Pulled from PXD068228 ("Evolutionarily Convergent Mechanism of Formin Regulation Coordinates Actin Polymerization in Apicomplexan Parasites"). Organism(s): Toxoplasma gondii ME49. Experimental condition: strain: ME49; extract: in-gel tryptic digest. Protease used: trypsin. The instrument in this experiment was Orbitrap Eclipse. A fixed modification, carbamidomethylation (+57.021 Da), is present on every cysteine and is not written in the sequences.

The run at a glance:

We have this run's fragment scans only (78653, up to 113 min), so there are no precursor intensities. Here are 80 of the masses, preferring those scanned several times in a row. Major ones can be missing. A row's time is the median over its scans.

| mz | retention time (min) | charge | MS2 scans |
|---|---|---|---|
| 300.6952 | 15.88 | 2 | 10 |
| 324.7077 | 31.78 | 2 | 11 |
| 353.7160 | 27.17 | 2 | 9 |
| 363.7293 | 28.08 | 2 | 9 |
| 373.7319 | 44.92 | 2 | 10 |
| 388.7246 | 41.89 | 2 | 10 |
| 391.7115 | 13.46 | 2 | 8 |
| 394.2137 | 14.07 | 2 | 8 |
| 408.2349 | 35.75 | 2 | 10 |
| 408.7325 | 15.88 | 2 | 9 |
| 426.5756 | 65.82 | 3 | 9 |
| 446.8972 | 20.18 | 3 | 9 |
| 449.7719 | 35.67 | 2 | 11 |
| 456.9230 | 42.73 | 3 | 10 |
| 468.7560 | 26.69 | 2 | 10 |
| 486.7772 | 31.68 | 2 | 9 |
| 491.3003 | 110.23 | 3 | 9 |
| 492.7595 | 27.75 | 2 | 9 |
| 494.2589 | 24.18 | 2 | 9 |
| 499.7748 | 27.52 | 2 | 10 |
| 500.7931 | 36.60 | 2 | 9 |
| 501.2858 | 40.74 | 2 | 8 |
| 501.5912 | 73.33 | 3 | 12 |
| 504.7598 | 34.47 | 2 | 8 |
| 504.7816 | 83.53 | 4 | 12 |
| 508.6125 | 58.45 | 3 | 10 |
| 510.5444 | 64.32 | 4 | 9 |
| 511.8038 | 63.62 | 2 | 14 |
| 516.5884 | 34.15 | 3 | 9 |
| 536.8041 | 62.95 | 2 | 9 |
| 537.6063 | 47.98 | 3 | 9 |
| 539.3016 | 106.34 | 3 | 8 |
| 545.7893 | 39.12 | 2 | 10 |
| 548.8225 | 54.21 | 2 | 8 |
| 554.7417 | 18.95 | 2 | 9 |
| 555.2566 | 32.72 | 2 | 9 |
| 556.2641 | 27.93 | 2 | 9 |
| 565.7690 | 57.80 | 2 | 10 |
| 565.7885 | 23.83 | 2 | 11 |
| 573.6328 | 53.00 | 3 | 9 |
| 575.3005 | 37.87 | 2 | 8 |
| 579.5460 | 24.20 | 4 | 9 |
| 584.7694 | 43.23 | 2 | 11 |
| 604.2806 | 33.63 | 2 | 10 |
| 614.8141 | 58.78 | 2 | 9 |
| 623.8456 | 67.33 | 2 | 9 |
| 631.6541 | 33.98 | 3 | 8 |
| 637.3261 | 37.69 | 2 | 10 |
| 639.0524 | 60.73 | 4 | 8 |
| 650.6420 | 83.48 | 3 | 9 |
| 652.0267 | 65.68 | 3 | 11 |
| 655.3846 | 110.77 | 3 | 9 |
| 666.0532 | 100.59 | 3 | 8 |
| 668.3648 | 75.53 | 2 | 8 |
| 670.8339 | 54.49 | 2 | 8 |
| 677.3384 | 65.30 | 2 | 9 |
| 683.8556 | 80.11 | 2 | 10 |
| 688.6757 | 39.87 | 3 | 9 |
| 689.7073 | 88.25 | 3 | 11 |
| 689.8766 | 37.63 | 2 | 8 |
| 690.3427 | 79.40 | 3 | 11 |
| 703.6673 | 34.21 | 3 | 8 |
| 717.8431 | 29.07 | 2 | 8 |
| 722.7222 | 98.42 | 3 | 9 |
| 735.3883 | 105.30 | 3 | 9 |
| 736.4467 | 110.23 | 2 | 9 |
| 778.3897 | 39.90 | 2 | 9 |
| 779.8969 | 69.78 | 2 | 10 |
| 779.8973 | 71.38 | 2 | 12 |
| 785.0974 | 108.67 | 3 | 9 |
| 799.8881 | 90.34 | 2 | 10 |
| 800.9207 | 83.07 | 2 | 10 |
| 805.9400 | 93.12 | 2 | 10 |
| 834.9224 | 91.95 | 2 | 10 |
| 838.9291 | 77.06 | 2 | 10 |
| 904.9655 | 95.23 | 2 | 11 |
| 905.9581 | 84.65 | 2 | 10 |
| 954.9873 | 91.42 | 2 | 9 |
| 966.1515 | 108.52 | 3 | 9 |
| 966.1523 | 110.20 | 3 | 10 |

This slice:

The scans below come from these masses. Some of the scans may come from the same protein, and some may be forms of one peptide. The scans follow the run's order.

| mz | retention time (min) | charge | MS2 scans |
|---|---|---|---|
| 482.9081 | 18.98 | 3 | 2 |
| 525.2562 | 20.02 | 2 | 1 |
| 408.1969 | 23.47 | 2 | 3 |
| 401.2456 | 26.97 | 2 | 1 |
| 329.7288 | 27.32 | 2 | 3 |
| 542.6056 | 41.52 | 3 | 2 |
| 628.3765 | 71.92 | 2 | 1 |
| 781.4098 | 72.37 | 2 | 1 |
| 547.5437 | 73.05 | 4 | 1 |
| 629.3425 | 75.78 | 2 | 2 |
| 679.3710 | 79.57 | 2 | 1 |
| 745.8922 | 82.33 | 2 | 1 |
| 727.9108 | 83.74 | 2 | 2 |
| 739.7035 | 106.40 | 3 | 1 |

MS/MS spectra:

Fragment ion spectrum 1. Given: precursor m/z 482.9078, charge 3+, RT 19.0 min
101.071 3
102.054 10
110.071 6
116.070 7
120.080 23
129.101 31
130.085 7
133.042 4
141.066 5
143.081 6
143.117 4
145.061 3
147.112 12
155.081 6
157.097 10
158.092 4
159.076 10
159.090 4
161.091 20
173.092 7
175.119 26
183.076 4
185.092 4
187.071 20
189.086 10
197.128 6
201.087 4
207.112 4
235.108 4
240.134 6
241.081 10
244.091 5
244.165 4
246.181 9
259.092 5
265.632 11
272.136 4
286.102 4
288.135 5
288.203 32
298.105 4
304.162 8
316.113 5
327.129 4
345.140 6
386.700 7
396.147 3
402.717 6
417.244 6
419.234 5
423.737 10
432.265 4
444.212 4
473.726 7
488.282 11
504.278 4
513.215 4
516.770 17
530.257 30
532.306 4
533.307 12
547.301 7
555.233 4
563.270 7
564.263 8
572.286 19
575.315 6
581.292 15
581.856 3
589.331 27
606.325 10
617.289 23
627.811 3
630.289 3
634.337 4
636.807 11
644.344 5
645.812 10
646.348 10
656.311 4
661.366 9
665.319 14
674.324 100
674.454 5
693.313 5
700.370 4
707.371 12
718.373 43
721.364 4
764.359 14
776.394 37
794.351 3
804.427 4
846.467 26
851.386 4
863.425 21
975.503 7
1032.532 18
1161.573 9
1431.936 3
Fragment assignments: 175.12 (y1 +R), 288.20 (y2 +L), 417.24 (y3 +E), 488.28 (y4 +A), 589.33 (y5 +T), 718.37 (y6 +E), 846.47 (y7 +K), 423.74 (y7++), 975.50 (y8 +E), 1032.53 (y9 +G), 516.77 (y9++), 1161.57 (y10 +E), 581.29 (y10++), 645.81 (y11++ +E), 674.32 (y12++ +G), 157.10 (b2 +VG), 636.81 (b12++), 158.09 (y1-NH3), 572.29 (y10-H2O++), 665.32 (y12-H2O++), 129.10 (a2), 155.08 (int(TA-H2O)), 159.08 (int(GE-CO)), 173.09 (int(TA)), 183.08 (int(AE-H2O)), 187.07 (int(GE)), 201.09 (int(AE)), 241.08 (int(EE-H2O)), 259.09 (int(EE)), 298.11 (int(GEE-H2O)), 316.11 (int(GEE)), 444.21 (int(EGEK)), 102.05 (imm E)
Candidates:
  VGEEGEKETAELR 99%

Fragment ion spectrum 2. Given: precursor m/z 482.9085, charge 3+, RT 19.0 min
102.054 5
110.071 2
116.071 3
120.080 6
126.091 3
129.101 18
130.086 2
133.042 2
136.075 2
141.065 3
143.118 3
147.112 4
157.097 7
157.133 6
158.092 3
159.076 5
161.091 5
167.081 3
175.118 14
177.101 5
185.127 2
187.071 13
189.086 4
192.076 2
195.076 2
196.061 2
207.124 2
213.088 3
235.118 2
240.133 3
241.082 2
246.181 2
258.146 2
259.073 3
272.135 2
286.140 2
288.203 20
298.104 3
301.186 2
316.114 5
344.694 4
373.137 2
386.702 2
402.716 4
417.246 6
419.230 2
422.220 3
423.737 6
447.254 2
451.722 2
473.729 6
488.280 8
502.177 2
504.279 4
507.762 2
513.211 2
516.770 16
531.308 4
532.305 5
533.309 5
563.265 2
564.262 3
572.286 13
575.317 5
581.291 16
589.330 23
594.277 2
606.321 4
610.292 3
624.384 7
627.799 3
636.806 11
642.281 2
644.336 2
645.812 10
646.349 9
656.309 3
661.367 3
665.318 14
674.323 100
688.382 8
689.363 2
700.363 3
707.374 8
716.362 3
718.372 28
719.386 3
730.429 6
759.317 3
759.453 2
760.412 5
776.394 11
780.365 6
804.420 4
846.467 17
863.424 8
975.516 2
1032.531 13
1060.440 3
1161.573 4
The same precursor as scan 1 and at about the same time. Recurring here: scan 1's y7++, y8, y9, y9++, y10, y10++, y11++ and y12++.
Fragment assignments: 175.12 (y1 +R), 288.20 (y2 +L), 417.25 (y3 +E), 488.28 (y4 +A), 589.33 (y5 +T), 718.37 (y6 +E), 846.47 (y7 +K), 423.74 (y7++), 975.52 (y8 +E), 1032.53 (y9 +G), 516.77 (y9++), 1161.57 (y10 +E), 581.29 (y10++), 645.81 (y11++ +E), 674.32 (y12++ +G), 157.10 (b2 +VG), 286.14 (b3 +E), 636.81 (b12++), 158.09 (y1-NH3), 700.36 (y6-H2O), 507.76 (y9-H2O++), 572.29 (y10-H2O++), 665.32 (y12-H2O++), 627.80 (b12-H2O++), 129.10 (a2), 258.15 (a3), 159.08 (int(GE-CO)), 187.07 (int(GE)), 298.10 (int(GEE-H2O)), 316.11 (int(GEE)), 373.14 (int(GEEG)), 102.05 (imm E)
Candidates:
  VGEEGEKETAELR 99%

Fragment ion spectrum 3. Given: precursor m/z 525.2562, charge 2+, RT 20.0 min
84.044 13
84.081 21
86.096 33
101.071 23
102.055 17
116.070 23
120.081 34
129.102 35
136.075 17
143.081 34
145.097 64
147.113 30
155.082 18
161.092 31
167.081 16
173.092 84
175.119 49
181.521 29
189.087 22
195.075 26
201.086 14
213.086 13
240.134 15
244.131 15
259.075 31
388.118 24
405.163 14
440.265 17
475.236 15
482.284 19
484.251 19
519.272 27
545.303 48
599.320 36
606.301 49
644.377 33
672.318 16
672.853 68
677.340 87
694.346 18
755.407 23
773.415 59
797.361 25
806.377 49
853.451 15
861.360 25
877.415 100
Fragment assignments: 175.12 (y1 +R), 519.27 (y4 +SWA), 606.30 (y5 +S), 677.34 (y6 +A), 806.38 (y7 +E), 877.42 (y8 +A), 173.09 (b2 +TA), 244.13 (b3 +A), 155.08 (b2-H2O), 145.10 (a2), 84.04 (imm E-H2O), 102.06 (imm E)
Candidates:
  TAAEASSWAR 99%

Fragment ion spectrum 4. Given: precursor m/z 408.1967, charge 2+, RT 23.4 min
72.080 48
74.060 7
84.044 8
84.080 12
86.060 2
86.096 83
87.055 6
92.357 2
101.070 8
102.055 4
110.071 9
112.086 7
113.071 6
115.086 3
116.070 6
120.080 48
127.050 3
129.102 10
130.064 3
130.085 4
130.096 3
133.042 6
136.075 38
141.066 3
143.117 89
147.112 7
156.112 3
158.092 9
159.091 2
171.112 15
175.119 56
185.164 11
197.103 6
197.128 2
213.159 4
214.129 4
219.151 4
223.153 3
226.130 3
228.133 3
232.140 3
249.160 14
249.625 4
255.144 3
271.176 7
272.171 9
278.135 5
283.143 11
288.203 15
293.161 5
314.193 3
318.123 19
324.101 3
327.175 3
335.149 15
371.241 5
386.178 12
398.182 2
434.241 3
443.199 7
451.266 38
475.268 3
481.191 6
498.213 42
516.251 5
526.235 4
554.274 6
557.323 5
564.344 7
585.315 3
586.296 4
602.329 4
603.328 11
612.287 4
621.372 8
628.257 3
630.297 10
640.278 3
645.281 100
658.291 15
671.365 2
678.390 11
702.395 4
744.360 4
Fragment assignments: 175.12 (y1 +R), 272.17 (y2 +P), 645.28 (y5 +EED), 171.11 (b2 +LG), 158.09 (y1-NH3), 255.14 (y2-NH3), 628.26 (y5-NH3), 143.12 (a2), 84.04 (imm E-H2O), 86.10 (imm L/I), 102.06 (imm E), 112.09 (imm R-NH3)
Candidates:
  LGEEDPR 85%
Apparently also in the isolation window: GRGDGTGGLYIR, charge 3, m/z 407.88; its peaks: 214.13 (b2), 288.20 (y2), 386.18 (b4), 443.20 (b5), 451.27 (y3), 621.37 (y5), 658.29 (b8), 678.39 (y6)

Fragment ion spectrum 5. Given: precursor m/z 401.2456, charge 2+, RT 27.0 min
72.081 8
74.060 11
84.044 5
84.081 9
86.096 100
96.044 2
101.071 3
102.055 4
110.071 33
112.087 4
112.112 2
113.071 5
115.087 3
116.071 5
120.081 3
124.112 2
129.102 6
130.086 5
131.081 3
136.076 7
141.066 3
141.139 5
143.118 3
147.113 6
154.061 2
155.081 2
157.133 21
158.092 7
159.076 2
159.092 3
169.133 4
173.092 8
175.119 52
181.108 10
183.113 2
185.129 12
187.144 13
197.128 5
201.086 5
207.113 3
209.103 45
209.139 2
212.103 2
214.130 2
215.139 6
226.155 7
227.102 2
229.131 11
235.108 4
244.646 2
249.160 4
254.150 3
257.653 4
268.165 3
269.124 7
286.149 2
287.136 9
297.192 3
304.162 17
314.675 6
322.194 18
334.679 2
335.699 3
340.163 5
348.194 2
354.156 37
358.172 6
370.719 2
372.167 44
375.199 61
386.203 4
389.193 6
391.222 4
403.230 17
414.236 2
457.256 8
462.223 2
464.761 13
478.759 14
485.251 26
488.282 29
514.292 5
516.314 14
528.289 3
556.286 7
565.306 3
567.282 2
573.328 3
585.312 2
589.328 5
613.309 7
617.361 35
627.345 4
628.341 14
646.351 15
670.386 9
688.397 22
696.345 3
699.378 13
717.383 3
Fragment assignments: 175.12 (y1 +R), 304.16 (y2 +E), 403.23 (y3 +V), 516.31 (y4 +L), 617.36 (y5 +T), 688.40 (y6 +A), 185.13 (b2 +LA), 158.09 (y1-NH3), 286.15 (y2-H2O), 287.14 (y2-NH3), 386.20 (y3-NH3), 670.39 (y6-H2O), 335.70 (y6-H2O++), 268.17 (b3-H2O), 157.13 (a2), 72.08 (imm V), 74.06 (imm T), 84.04 (imm E-H2O), 86.10 (imm L/I), 102.06 (imm E), 112.09 (imm R-NH3)
Candidates:
  LATLVER 99%
Apparently also in the isolation window: HAYIAGTLAER, charge 3, m/z 401.21; its peaks: 209.10 (b2), 372.17 (b3), 375.20 (y3), 485.25 (b4), 488.28 (y4), 556.29 (b5), 589.33 (y5), 613.31 (b6), 646.35 (y6)

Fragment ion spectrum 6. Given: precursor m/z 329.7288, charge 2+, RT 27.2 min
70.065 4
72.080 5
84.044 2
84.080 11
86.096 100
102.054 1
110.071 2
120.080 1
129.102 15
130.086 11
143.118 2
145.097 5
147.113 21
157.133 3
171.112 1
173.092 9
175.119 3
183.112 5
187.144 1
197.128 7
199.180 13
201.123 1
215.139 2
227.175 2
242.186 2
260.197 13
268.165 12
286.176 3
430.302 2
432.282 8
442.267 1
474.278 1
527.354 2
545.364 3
Fragment assignments: no assignments
Candidates: no reliable match

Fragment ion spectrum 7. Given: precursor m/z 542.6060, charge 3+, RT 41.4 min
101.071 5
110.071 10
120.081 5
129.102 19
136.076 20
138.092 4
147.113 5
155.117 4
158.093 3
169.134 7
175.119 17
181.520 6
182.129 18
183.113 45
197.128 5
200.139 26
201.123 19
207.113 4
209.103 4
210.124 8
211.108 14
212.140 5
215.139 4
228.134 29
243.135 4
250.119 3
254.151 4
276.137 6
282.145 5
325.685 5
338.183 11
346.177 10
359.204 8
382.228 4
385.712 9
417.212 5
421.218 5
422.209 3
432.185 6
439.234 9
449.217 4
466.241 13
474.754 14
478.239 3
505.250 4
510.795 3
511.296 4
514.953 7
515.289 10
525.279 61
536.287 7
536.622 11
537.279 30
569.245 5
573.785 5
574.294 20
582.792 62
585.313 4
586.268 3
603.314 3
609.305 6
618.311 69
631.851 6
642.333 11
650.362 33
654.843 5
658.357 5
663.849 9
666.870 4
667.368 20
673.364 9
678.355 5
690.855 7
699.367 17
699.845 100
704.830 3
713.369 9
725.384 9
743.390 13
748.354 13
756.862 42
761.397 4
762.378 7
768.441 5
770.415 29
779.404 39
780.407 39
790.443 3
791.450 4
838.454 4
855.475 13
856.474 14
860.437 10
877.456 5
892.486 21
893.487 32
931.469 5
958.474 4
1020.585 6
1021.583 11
Fragment assignments: 175.12 (y1 +R), 359.20 (y3 +PS), 877.46 (y8), 439.23 (y8++), 474.75 (y9++ +A), 525.28 (y10++ +T), 582.79 (y11++ +D), 618.31 (y12++ +A), 699.85 (y13++ +Y), 756.86 (y14++ +N), 228.13 (b2 +LN), 158.09 (y1-NH3), 642.33 (y6-NH3), 713.37 (y7-NH3), 860.44 (y8-NH3), 931.47 (y9-NH3), 466.24 (y9-NH3++), 573.79 (y11-H2O++), 609.31 (y12-H2O++), 748.35 (y14-NH3++), 210.12 (b2-H2O), 211.11 (b2-NH3), 200.14 (a2), 120.08 (imm F), 136.08 (imm Y)
Candidates:
  LNYADTAFASGRPSR 99%
Apparently also in the isolation window: QVAGTM[Oxidation]KLELAQYR, charge 3, m/z 541.96; its peaks: 338.18 (y2), 537.28 (y4), 650.36 (y5), 779.40 (y6), 892.49 (y7), 1020.59 (y8)

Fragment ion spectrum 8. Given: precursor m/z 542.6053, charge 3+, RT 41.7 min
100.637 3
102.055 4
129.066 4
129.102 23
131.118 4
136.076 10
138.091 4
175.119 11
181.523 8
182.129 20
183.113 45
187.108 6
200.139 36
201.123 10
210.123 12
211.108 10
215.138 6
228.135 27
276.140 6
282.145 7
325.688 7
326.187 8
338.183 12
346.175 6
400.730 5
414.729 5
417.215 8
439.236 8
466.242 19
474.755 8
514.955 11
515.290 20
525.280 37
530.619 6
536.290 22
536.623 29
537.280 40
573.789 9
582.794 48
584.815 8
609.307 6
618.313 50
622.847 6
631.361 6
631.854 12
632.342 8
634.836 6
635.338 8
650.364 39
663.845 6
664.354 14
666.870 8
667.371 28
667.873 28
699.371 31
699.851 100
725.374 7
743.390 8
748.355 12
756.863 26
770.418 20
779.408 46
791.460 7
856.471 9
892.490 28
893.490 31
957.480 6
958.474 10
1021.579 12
Same precursor as scan 7 and at about the same time. Shared peaks include scan 7's y1, y8++, y9++, y10++, y11++, y12++, y13++ and y14++.
Fragment assignments: 175.12 (y1 +R), 439.24 (y8++), 474.76 (y9++ +A), 525.28 (y10++ +T), 582.79 (y11++ +D), 618.31 (y12++ +A), 699.85 (y13++ +Y), 756.86 (y14++ +N), 228.14 (b2 +LN), 466.24 (y9-NH3++), 573.79 (y11-H2O++), 609.31 (y12-H2O++), 748.36 (y14-NH3++), 210.12 (b2-H2O), 211.11 (b2-NH3), 200.14 (a2), 136.08 (imm Y)
Candidates:
  LNYADTAFASGRPSR 99%
Apparently also in the isolation window: QVAGTM[Oxidation]KLELAQYR, charge 3, m/z 541.96; its peaks: 338.18 (y2), 537.28 (y4), 650.36 (y5), 779.41 (y6), 892.49 (y7)

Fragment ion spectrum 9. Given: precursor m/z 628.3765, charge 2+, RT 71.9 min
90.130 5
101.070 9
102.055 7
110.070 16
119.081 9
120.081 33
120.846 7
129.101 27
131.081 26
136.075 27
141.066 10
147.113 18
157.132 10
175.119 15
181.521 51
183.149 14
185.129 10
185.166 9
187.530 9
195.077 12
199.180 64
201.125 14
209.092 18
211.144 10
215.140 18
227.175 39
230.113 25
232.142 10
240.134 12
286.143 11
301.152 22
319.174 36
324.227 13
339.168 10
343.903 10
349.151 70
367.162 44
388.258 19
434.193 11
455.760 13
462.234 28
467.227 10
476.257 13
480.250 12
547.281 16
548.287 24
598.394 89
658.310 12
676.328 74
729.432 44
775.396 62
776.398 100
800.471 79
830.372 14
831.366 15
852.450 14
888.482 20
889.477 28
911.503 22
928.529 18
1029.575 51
Fragment assignments: 147.11 (y1 +K), 388.26 (y3 +LQ), 598.39 (y5 +PI), 729.43 (y6 +M), 800.47 (y7 +A), 928.53 (y8 +Q), 1029.58 (y9 +T), 227.18 (b2 +LL), 129.10 (y1-H2O), 911.50 (y8-NH3), 199.18 (a2), 301.15 (int(TQA)), 324.23 (int(PIL)), 101.07 (imm Q)
Candidates:
  LLTQAMPILQK 99%

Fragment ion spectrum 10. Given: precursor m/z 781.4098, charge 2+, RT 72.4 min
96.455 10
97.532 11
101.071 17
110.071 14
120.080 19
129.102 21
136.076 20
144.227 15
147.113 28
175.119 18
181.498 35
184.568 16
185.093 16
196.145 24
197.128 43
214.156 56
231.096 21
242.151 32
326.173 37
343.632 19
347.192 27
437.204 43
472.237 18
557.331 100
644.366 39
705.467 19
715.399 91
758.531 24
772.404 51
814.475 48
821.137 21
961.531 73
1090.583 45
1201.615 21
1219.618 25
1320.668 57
Fragment assignments: 147.11 (y1 +K), 347.19 (y3 +AE), 557.33 (y5 +PL), 644.37 (y6 +S), 715.40 (y7 +A), 814.48 (y8 +V), 961.53 (y9 +F), 1090.58 (y10 +E), 1219.62 (y11 +E), 1320.67 (y12 +T), 242.15 (b2 +QL), 472.24 (b4 +TE), 129.10 (y1-H2O), 1201.62 (y11-H2O), 326.17 (b3-NH3), 101.07 (a1), 214.16 (a2), 772.40 (parent-H2O++), 185.09 (int(SP)), 231.10 (int(TE)), 120.08 (imm F)
Candidates:
  QLTEEFVASPLAEK 99%

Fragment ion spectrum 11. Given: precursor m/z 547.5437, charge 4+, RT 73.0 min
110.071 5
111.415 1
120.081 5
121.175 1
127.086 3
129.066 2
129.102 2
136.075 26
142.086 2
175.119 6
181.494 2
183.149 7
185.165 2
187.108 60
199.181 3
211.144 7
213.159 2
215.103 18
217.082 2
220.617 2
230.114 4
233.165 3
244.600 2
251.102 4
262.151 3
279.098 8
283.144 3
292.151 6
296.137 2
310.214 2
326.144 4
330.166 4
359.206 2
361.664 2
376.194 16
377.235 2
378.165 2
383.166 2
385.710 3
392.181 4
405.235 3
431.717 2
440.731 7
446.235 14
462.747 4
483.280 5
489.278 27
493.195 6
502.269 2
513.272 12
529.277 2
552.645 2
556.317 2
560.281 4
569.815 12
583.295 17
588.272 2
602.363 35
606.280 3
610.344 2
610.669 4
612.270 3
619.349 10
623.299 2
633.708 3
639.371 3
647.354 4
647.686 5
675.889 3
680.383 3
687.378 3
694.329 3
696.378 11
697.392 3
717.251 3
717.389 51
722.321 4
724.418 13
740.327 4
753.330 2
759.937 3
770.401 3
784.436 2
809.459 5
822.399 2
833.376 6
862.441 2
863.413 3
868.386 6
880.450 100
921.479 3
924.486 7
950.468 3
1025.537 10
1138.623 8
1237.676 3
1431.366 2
Fragment assignments: 175.12 (y1 +R), 359.21 (y3 +SP), 446.24 (y4 +S), 583.30 (y5 +H), 292.15 (y5++), 696.38 (y6 +L), 809.46 (y7 +L), 405.24 (y7++), 924.49 (y8 +D), 462.75 (y8++), 1025.54 (y9 +T), 513.27 (y9++), 1138.62 (y10 +L), 569.82 (y10++), 1237.68 (y11 +V), 619.35 (y11++), 675.89 (y12++ +L), 724.42 (y13++ +P), 483.28 (y13+++), 759.94 (y14++ +A), 552.65 (y15+++ +H), 610.67 (y17+++ +SS), 129.07 (b2 +GA), 230.11 (b3 +T), 740.33 (b8), 950.47 (b10 +PL), 283.14 (y5-H2O++), 610.34 (y11-H2O++), 326.14 (b7-H2O++), 722.32 (b8-H2O), 361.66 (b8-H2O++), 296.14 (int(SHA)), 310.21 (int(PLV)), 330.17 (int(LTD)), 383.17 (int(SSHA)), 639.37 (int(PLVLTD)), 110.07 (imm H)
Candidates:
  GATQSSHAPLVLTDLLHSSPR 99%
Apparently also in the isolation window: DVYDLLNSR, charge 2, m/z 547.78; its peaks: 215.10 (b2), 262.15 (y2), 376.19 (y3), 378.17 (b3), 489.28 (y4), 493.20 (b4), 602.36 (y5), 606.28 (b5), 717.39 (y6), 880.45 (y7)

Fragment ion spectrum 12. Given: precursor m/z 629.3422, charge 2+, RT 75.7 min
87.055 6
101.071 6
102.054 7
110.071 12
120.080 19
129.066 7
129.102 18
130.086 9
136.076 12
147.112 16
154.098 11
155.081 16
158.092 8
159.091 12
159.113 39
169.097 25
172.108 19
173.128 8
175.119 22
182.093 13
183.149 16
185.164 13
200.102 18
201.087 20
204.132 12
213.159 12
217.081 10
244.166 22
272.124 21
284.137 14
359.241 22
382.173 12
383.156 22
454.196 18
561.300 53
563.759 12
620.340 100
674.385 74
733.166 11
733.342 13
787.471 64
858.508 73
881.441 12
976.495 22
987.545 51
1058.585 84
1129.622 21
Fragment assignments: 175.12 (y1 +R), 359.24 (y3 +LA), 561.30 (y5 +SD), 674.39 (y6 +L), 787.47 (y7 +L), 858.51 (y8 +A), 987.55 (y9 +E), 1058.59 (y10 +A), 1129.62 (y11 +A), 200.10 (b2 +QA), 158.09 (y1-NH3), 182.09 (b2-H2O), 382.17 (b4-H2O), 383.16 (b4-NH3), 454.20 (b5-NH3), 881.44 (b9-H2O), 101.07 (a1), 172.11 (a2), 620.34 (parent-H2O++), 201.09 (int(AE)), 272.12 (int(AAE)), 102.05 (imm E)
Candidates:
  QAAEALLSDLAR 99%

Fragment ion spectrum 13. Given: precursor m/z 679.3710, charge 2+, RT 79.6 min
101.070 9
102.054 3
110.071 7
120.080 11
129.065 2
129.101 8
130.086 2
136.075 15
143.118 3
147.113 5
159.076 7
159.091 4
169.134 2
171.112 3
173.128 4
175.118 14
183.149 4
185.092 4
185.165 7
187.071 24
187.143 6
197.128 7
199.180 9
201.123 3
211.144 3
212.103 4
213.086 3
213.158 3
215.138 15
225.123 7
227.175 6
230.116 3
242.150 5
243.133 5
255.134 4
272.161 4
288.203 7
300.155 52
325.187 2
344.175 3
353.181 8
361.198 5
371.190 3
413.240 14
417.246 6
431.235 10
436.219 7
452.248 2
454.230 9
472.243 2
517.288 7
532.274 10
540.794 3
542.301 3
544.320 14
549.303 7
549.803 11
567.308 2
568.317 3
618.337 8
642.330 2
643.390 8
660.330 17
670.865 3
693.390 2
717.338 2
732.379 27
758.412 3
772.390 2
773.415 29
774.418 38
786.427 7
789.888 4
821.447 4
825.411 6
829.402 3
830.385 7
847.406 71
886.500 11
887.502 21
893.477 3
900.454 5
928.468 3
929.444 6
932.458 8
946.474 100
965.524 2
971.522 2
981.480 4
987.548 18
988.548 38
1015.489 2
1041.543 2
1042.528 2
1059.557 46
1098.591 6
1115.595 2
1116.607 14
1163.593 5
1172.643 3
Fragment assignments: 175.12 (y1 +R), 288.20 (y2 +L), 417.25 (y3 +E), 532.27 (y4 +D), 660.33 (y5 +Q), 773.42 (y6 +L), 886.50 (y7 +L), 987.55 (y8 +T), 1115.60 (y9 +Q), 243.13 (b2 +EL), 371.19 (b3 +Q), 472.24 (b4 +T), 1098.59 (y9-NH3), 549.30 (y9-H2O++), 225.12 (b2-H2O), 353.18 (b3-H2O), 454.23 (b4-H2O), 567.31 (b5-H2O), 102.05 (a1), 215.14 (a2), 101.07 (imm Q)
Candidates:
  ELQTLLQDELR 99%
Apparently also in the isolation window: YIHM[Oxidation]GVLANPSHLEAVDPLVIGQAR, charge 4, m/z 679.86; its peaks: 431.24 (y4), 544.32 (y5), 643.39 (y6), 717.34 (b6)

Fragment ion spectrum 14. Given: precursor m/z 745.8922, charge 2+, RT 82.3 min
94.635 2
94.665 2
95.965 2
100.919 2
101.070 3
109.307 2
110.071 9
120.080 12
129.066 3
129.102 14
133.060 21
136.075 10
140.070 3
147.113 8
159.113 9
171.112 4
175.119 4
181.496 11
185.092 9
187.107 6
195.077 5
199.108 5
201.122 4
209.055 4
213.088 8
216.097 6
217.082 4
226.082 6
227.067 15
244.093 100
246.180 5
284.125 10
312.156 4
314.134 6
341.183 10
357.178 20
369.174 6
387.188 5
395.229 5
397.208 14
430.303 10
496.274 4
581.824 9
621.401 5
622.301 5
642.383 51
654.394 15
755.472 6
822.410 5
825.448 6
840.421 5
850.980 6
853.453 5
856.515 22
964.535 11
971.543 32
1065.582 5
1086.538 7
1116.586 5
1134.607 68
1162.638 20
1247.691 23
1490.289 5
Fragment assignments: 147.11 (y1 +K), 246.18 (y2 +V), 430.30 (y4 +AI), 642.38 (y6 +PD), 755.47 (y7 +L), 856.52 (y8 +T), 971.54 (y9 +D), 1134.61 (y10 +Y), 1247.69 (y11 +I), 244.09 (b2 +DQ), 357.18 (b3 +I), 129.10 (y1-H2O), 1116.59 (y10-H2O), 226.08 (b2-H2O), 227.07 (b2-NH3), 216.10 (a2), 185.09 (int(PD-CO)), 213.09 (int(PD)), 217.08 (int(DT)), 284.13 (int(PDA)), 397.21 (int(LPDA)), 496.27 (int(PDAIV)), 101.07 (imm Q), 136.08 (imm Y)
Candidates:
  DQIYDTLPDAIVK 99%
Apparently also in the isolation window: ETGVIDKQTTPTDIDLIFTK, charge 3, m/z 745.73; its peaks: 387.19 (b4), 395.23 (y3), 621.40 (y5), 964.54 (y8), 1065.58 (y9), 1162.64 (y10)

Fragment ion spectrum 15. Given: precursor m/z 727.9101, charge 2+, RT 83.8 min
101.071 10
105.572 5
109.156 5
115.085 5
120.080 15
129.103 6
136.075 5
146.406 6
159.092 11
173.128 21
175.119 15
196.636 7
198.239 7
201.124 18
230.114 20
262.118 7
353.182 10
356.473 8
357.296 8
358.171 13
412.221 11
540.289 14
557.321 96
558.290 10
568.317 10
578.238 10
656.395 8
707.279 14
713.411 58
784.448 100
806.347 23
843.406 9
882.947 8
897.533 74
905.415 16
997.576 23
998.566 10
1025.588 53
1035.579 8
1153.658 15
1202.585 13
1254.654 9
Fragment assignments: 175.12 (y1 +R), 557.32 (y4 +PWV), 656.40 (y5 +V), 713.41 (y6 +G), 784.45 (y7 +A), 897.53 (y8 +L), 1025.59 (y9 +Q), 1153.66 (y10 +Q), 201.12 (b2 +SL), 558.29 (b5 +TQQ), 540.29 (y4-NH3), 412.22 (b4-H2O), 173.13 (a2), 230.11 (int(TQ)), 358.17 (int(TQQ)), 101.07 (imm Q), 159.09 (imm W)
Candidates:
  SLTQQLAGVPWVR 99%

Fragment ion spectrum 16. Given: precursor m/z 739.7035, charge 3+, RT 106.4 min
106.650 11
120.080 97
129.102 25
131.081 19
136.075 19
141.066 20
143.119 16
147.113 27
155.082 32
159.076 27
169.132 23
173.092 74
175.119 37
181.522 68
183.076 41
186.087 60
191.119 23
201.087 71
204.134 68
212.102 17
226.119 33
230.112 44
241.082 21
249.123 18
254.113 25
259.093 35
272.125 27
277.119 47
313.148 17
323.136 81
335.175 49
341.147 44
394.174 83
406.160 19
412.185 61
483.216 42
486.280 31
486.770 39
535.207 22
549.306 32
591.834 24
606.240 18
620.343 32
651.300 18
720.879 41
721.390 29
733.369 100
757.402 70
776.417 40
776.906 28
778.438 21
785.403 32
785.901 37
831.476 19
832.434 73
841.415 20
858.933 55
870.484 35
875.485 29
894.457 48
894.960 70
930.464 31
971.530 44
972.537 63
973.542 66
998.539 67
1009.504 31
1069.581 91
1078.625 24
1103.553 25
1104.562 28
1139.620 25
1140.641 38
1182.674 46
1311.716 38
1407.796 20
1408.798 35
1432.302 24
Fragment assignments: 147.11 (y1 +K), 204.13 (y2 +G), 335.18 (y3 +M), 549.31 (y5 +TL), 620.34 (y6 +A), 757.40 (y7 +H), 870.48 (y8 +L), 998.54 (y9 +Q), 1069.58 (y10 +A), 1182.67 (y11 +L), 591.83 (y11++), 1311.72 (y12 +E), 720.88 (y13++ +E), 785.40 (y14++ +E), 858.93 (y15++ +F), 894.46 (y16++ +A), 201.09 (b2 +EA), 272.13 (b3 +A), 129.10 (y1-H2O), 183.08 (b2-H2O), 254.11 (b3-H2O), 341.15 (b4-H2O), 412.19 (b5-H2O), 483.22 (b6-H2O), 173.09 (a2), 131.08 (int(AS-CO)), 141.07 (int(AS-H2O)), 159.08 (int(AS)), 212.10 (int(AAS-H2O)), 230.11 (int(AAS)), 241.08 (int(EE-H2O)), 249.12 (int(FE-CO)), 259.09 (int(EE)), 277.12 (int(FE)), 406.16 (int(FEE)), 535.21 (int(FEEE)), 120.08 (imm F), 785.90 (y14++ isotope), 894.96 (y16++ isotope)
Candidates:
  EAASAAFEEELAQLHATLMGK 99%

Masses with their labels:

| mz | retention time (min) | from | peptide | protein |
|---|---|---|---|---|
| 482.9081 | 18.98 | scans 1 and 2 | VGEEGEKETAELR | Uncharacterized protein (S8GRI2) |
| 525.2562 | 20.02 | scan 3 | TAAEASSWAR | Uncharacterized protein (S8GRI2) |
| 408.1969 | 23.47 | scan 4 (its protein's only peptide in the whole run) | LGEEDPR | HEAT repeat-containing protein (S8EZZ8) (rests on one peptide) |
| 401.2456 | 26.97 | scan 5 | LATLVER | Uncharacterized protein (S8GRI2) |
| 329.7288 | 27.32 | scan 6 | no label | - |
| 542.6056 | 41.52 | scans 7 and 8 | LNYADTAFASGRPSR | Uncharacterized protein (S8GRI2) |
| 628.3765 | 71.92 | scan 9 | LLTQAMPILQK | Uncharacterized protein (S8GRI2) |
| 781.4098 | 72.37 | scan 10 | QLTEEFVASPLAEK | Uncharacterized protein (S8GRI2) |
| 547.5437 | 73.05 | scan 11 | GATQSSHAPLVLTDLLHSSPR | Uncharacterized protein (S8GRI2) |
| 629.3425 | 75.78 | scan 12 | QAAEALLSDLAR | Uncharacterized protein (S8GRI2) |
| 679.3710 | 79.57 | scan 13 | ELQTLLQDELR | Uncharacterized protein (S8GRI2) |
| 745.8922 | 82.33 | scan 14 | DQIYDTLPDAIVK | Uncharacterized protein (S8GRI2) |
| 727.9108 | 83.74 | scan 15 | SLTQQLAGVPWVR | Uncharacterized protein (S8GRI2) |
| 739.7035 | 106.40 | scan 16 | EAASAAFEEELAQLHATLMGK | Uncharacterized protein (S8GRI2) |

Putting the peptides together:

- Scans 1, 2, 3, 5, 7, 8, 9, 10, 11, 12, 13, 14, 15 and 16: 12 peptides of Uncharacterized protein (TGME49_213010, S8GRI2). These scans cover residues 64-84, 137-149, 233-247, 277-286, 489-495, 557-569, 615-625, 674-684, 743-754, 819-831, 908-928 and 935-948 of its 1036 residues.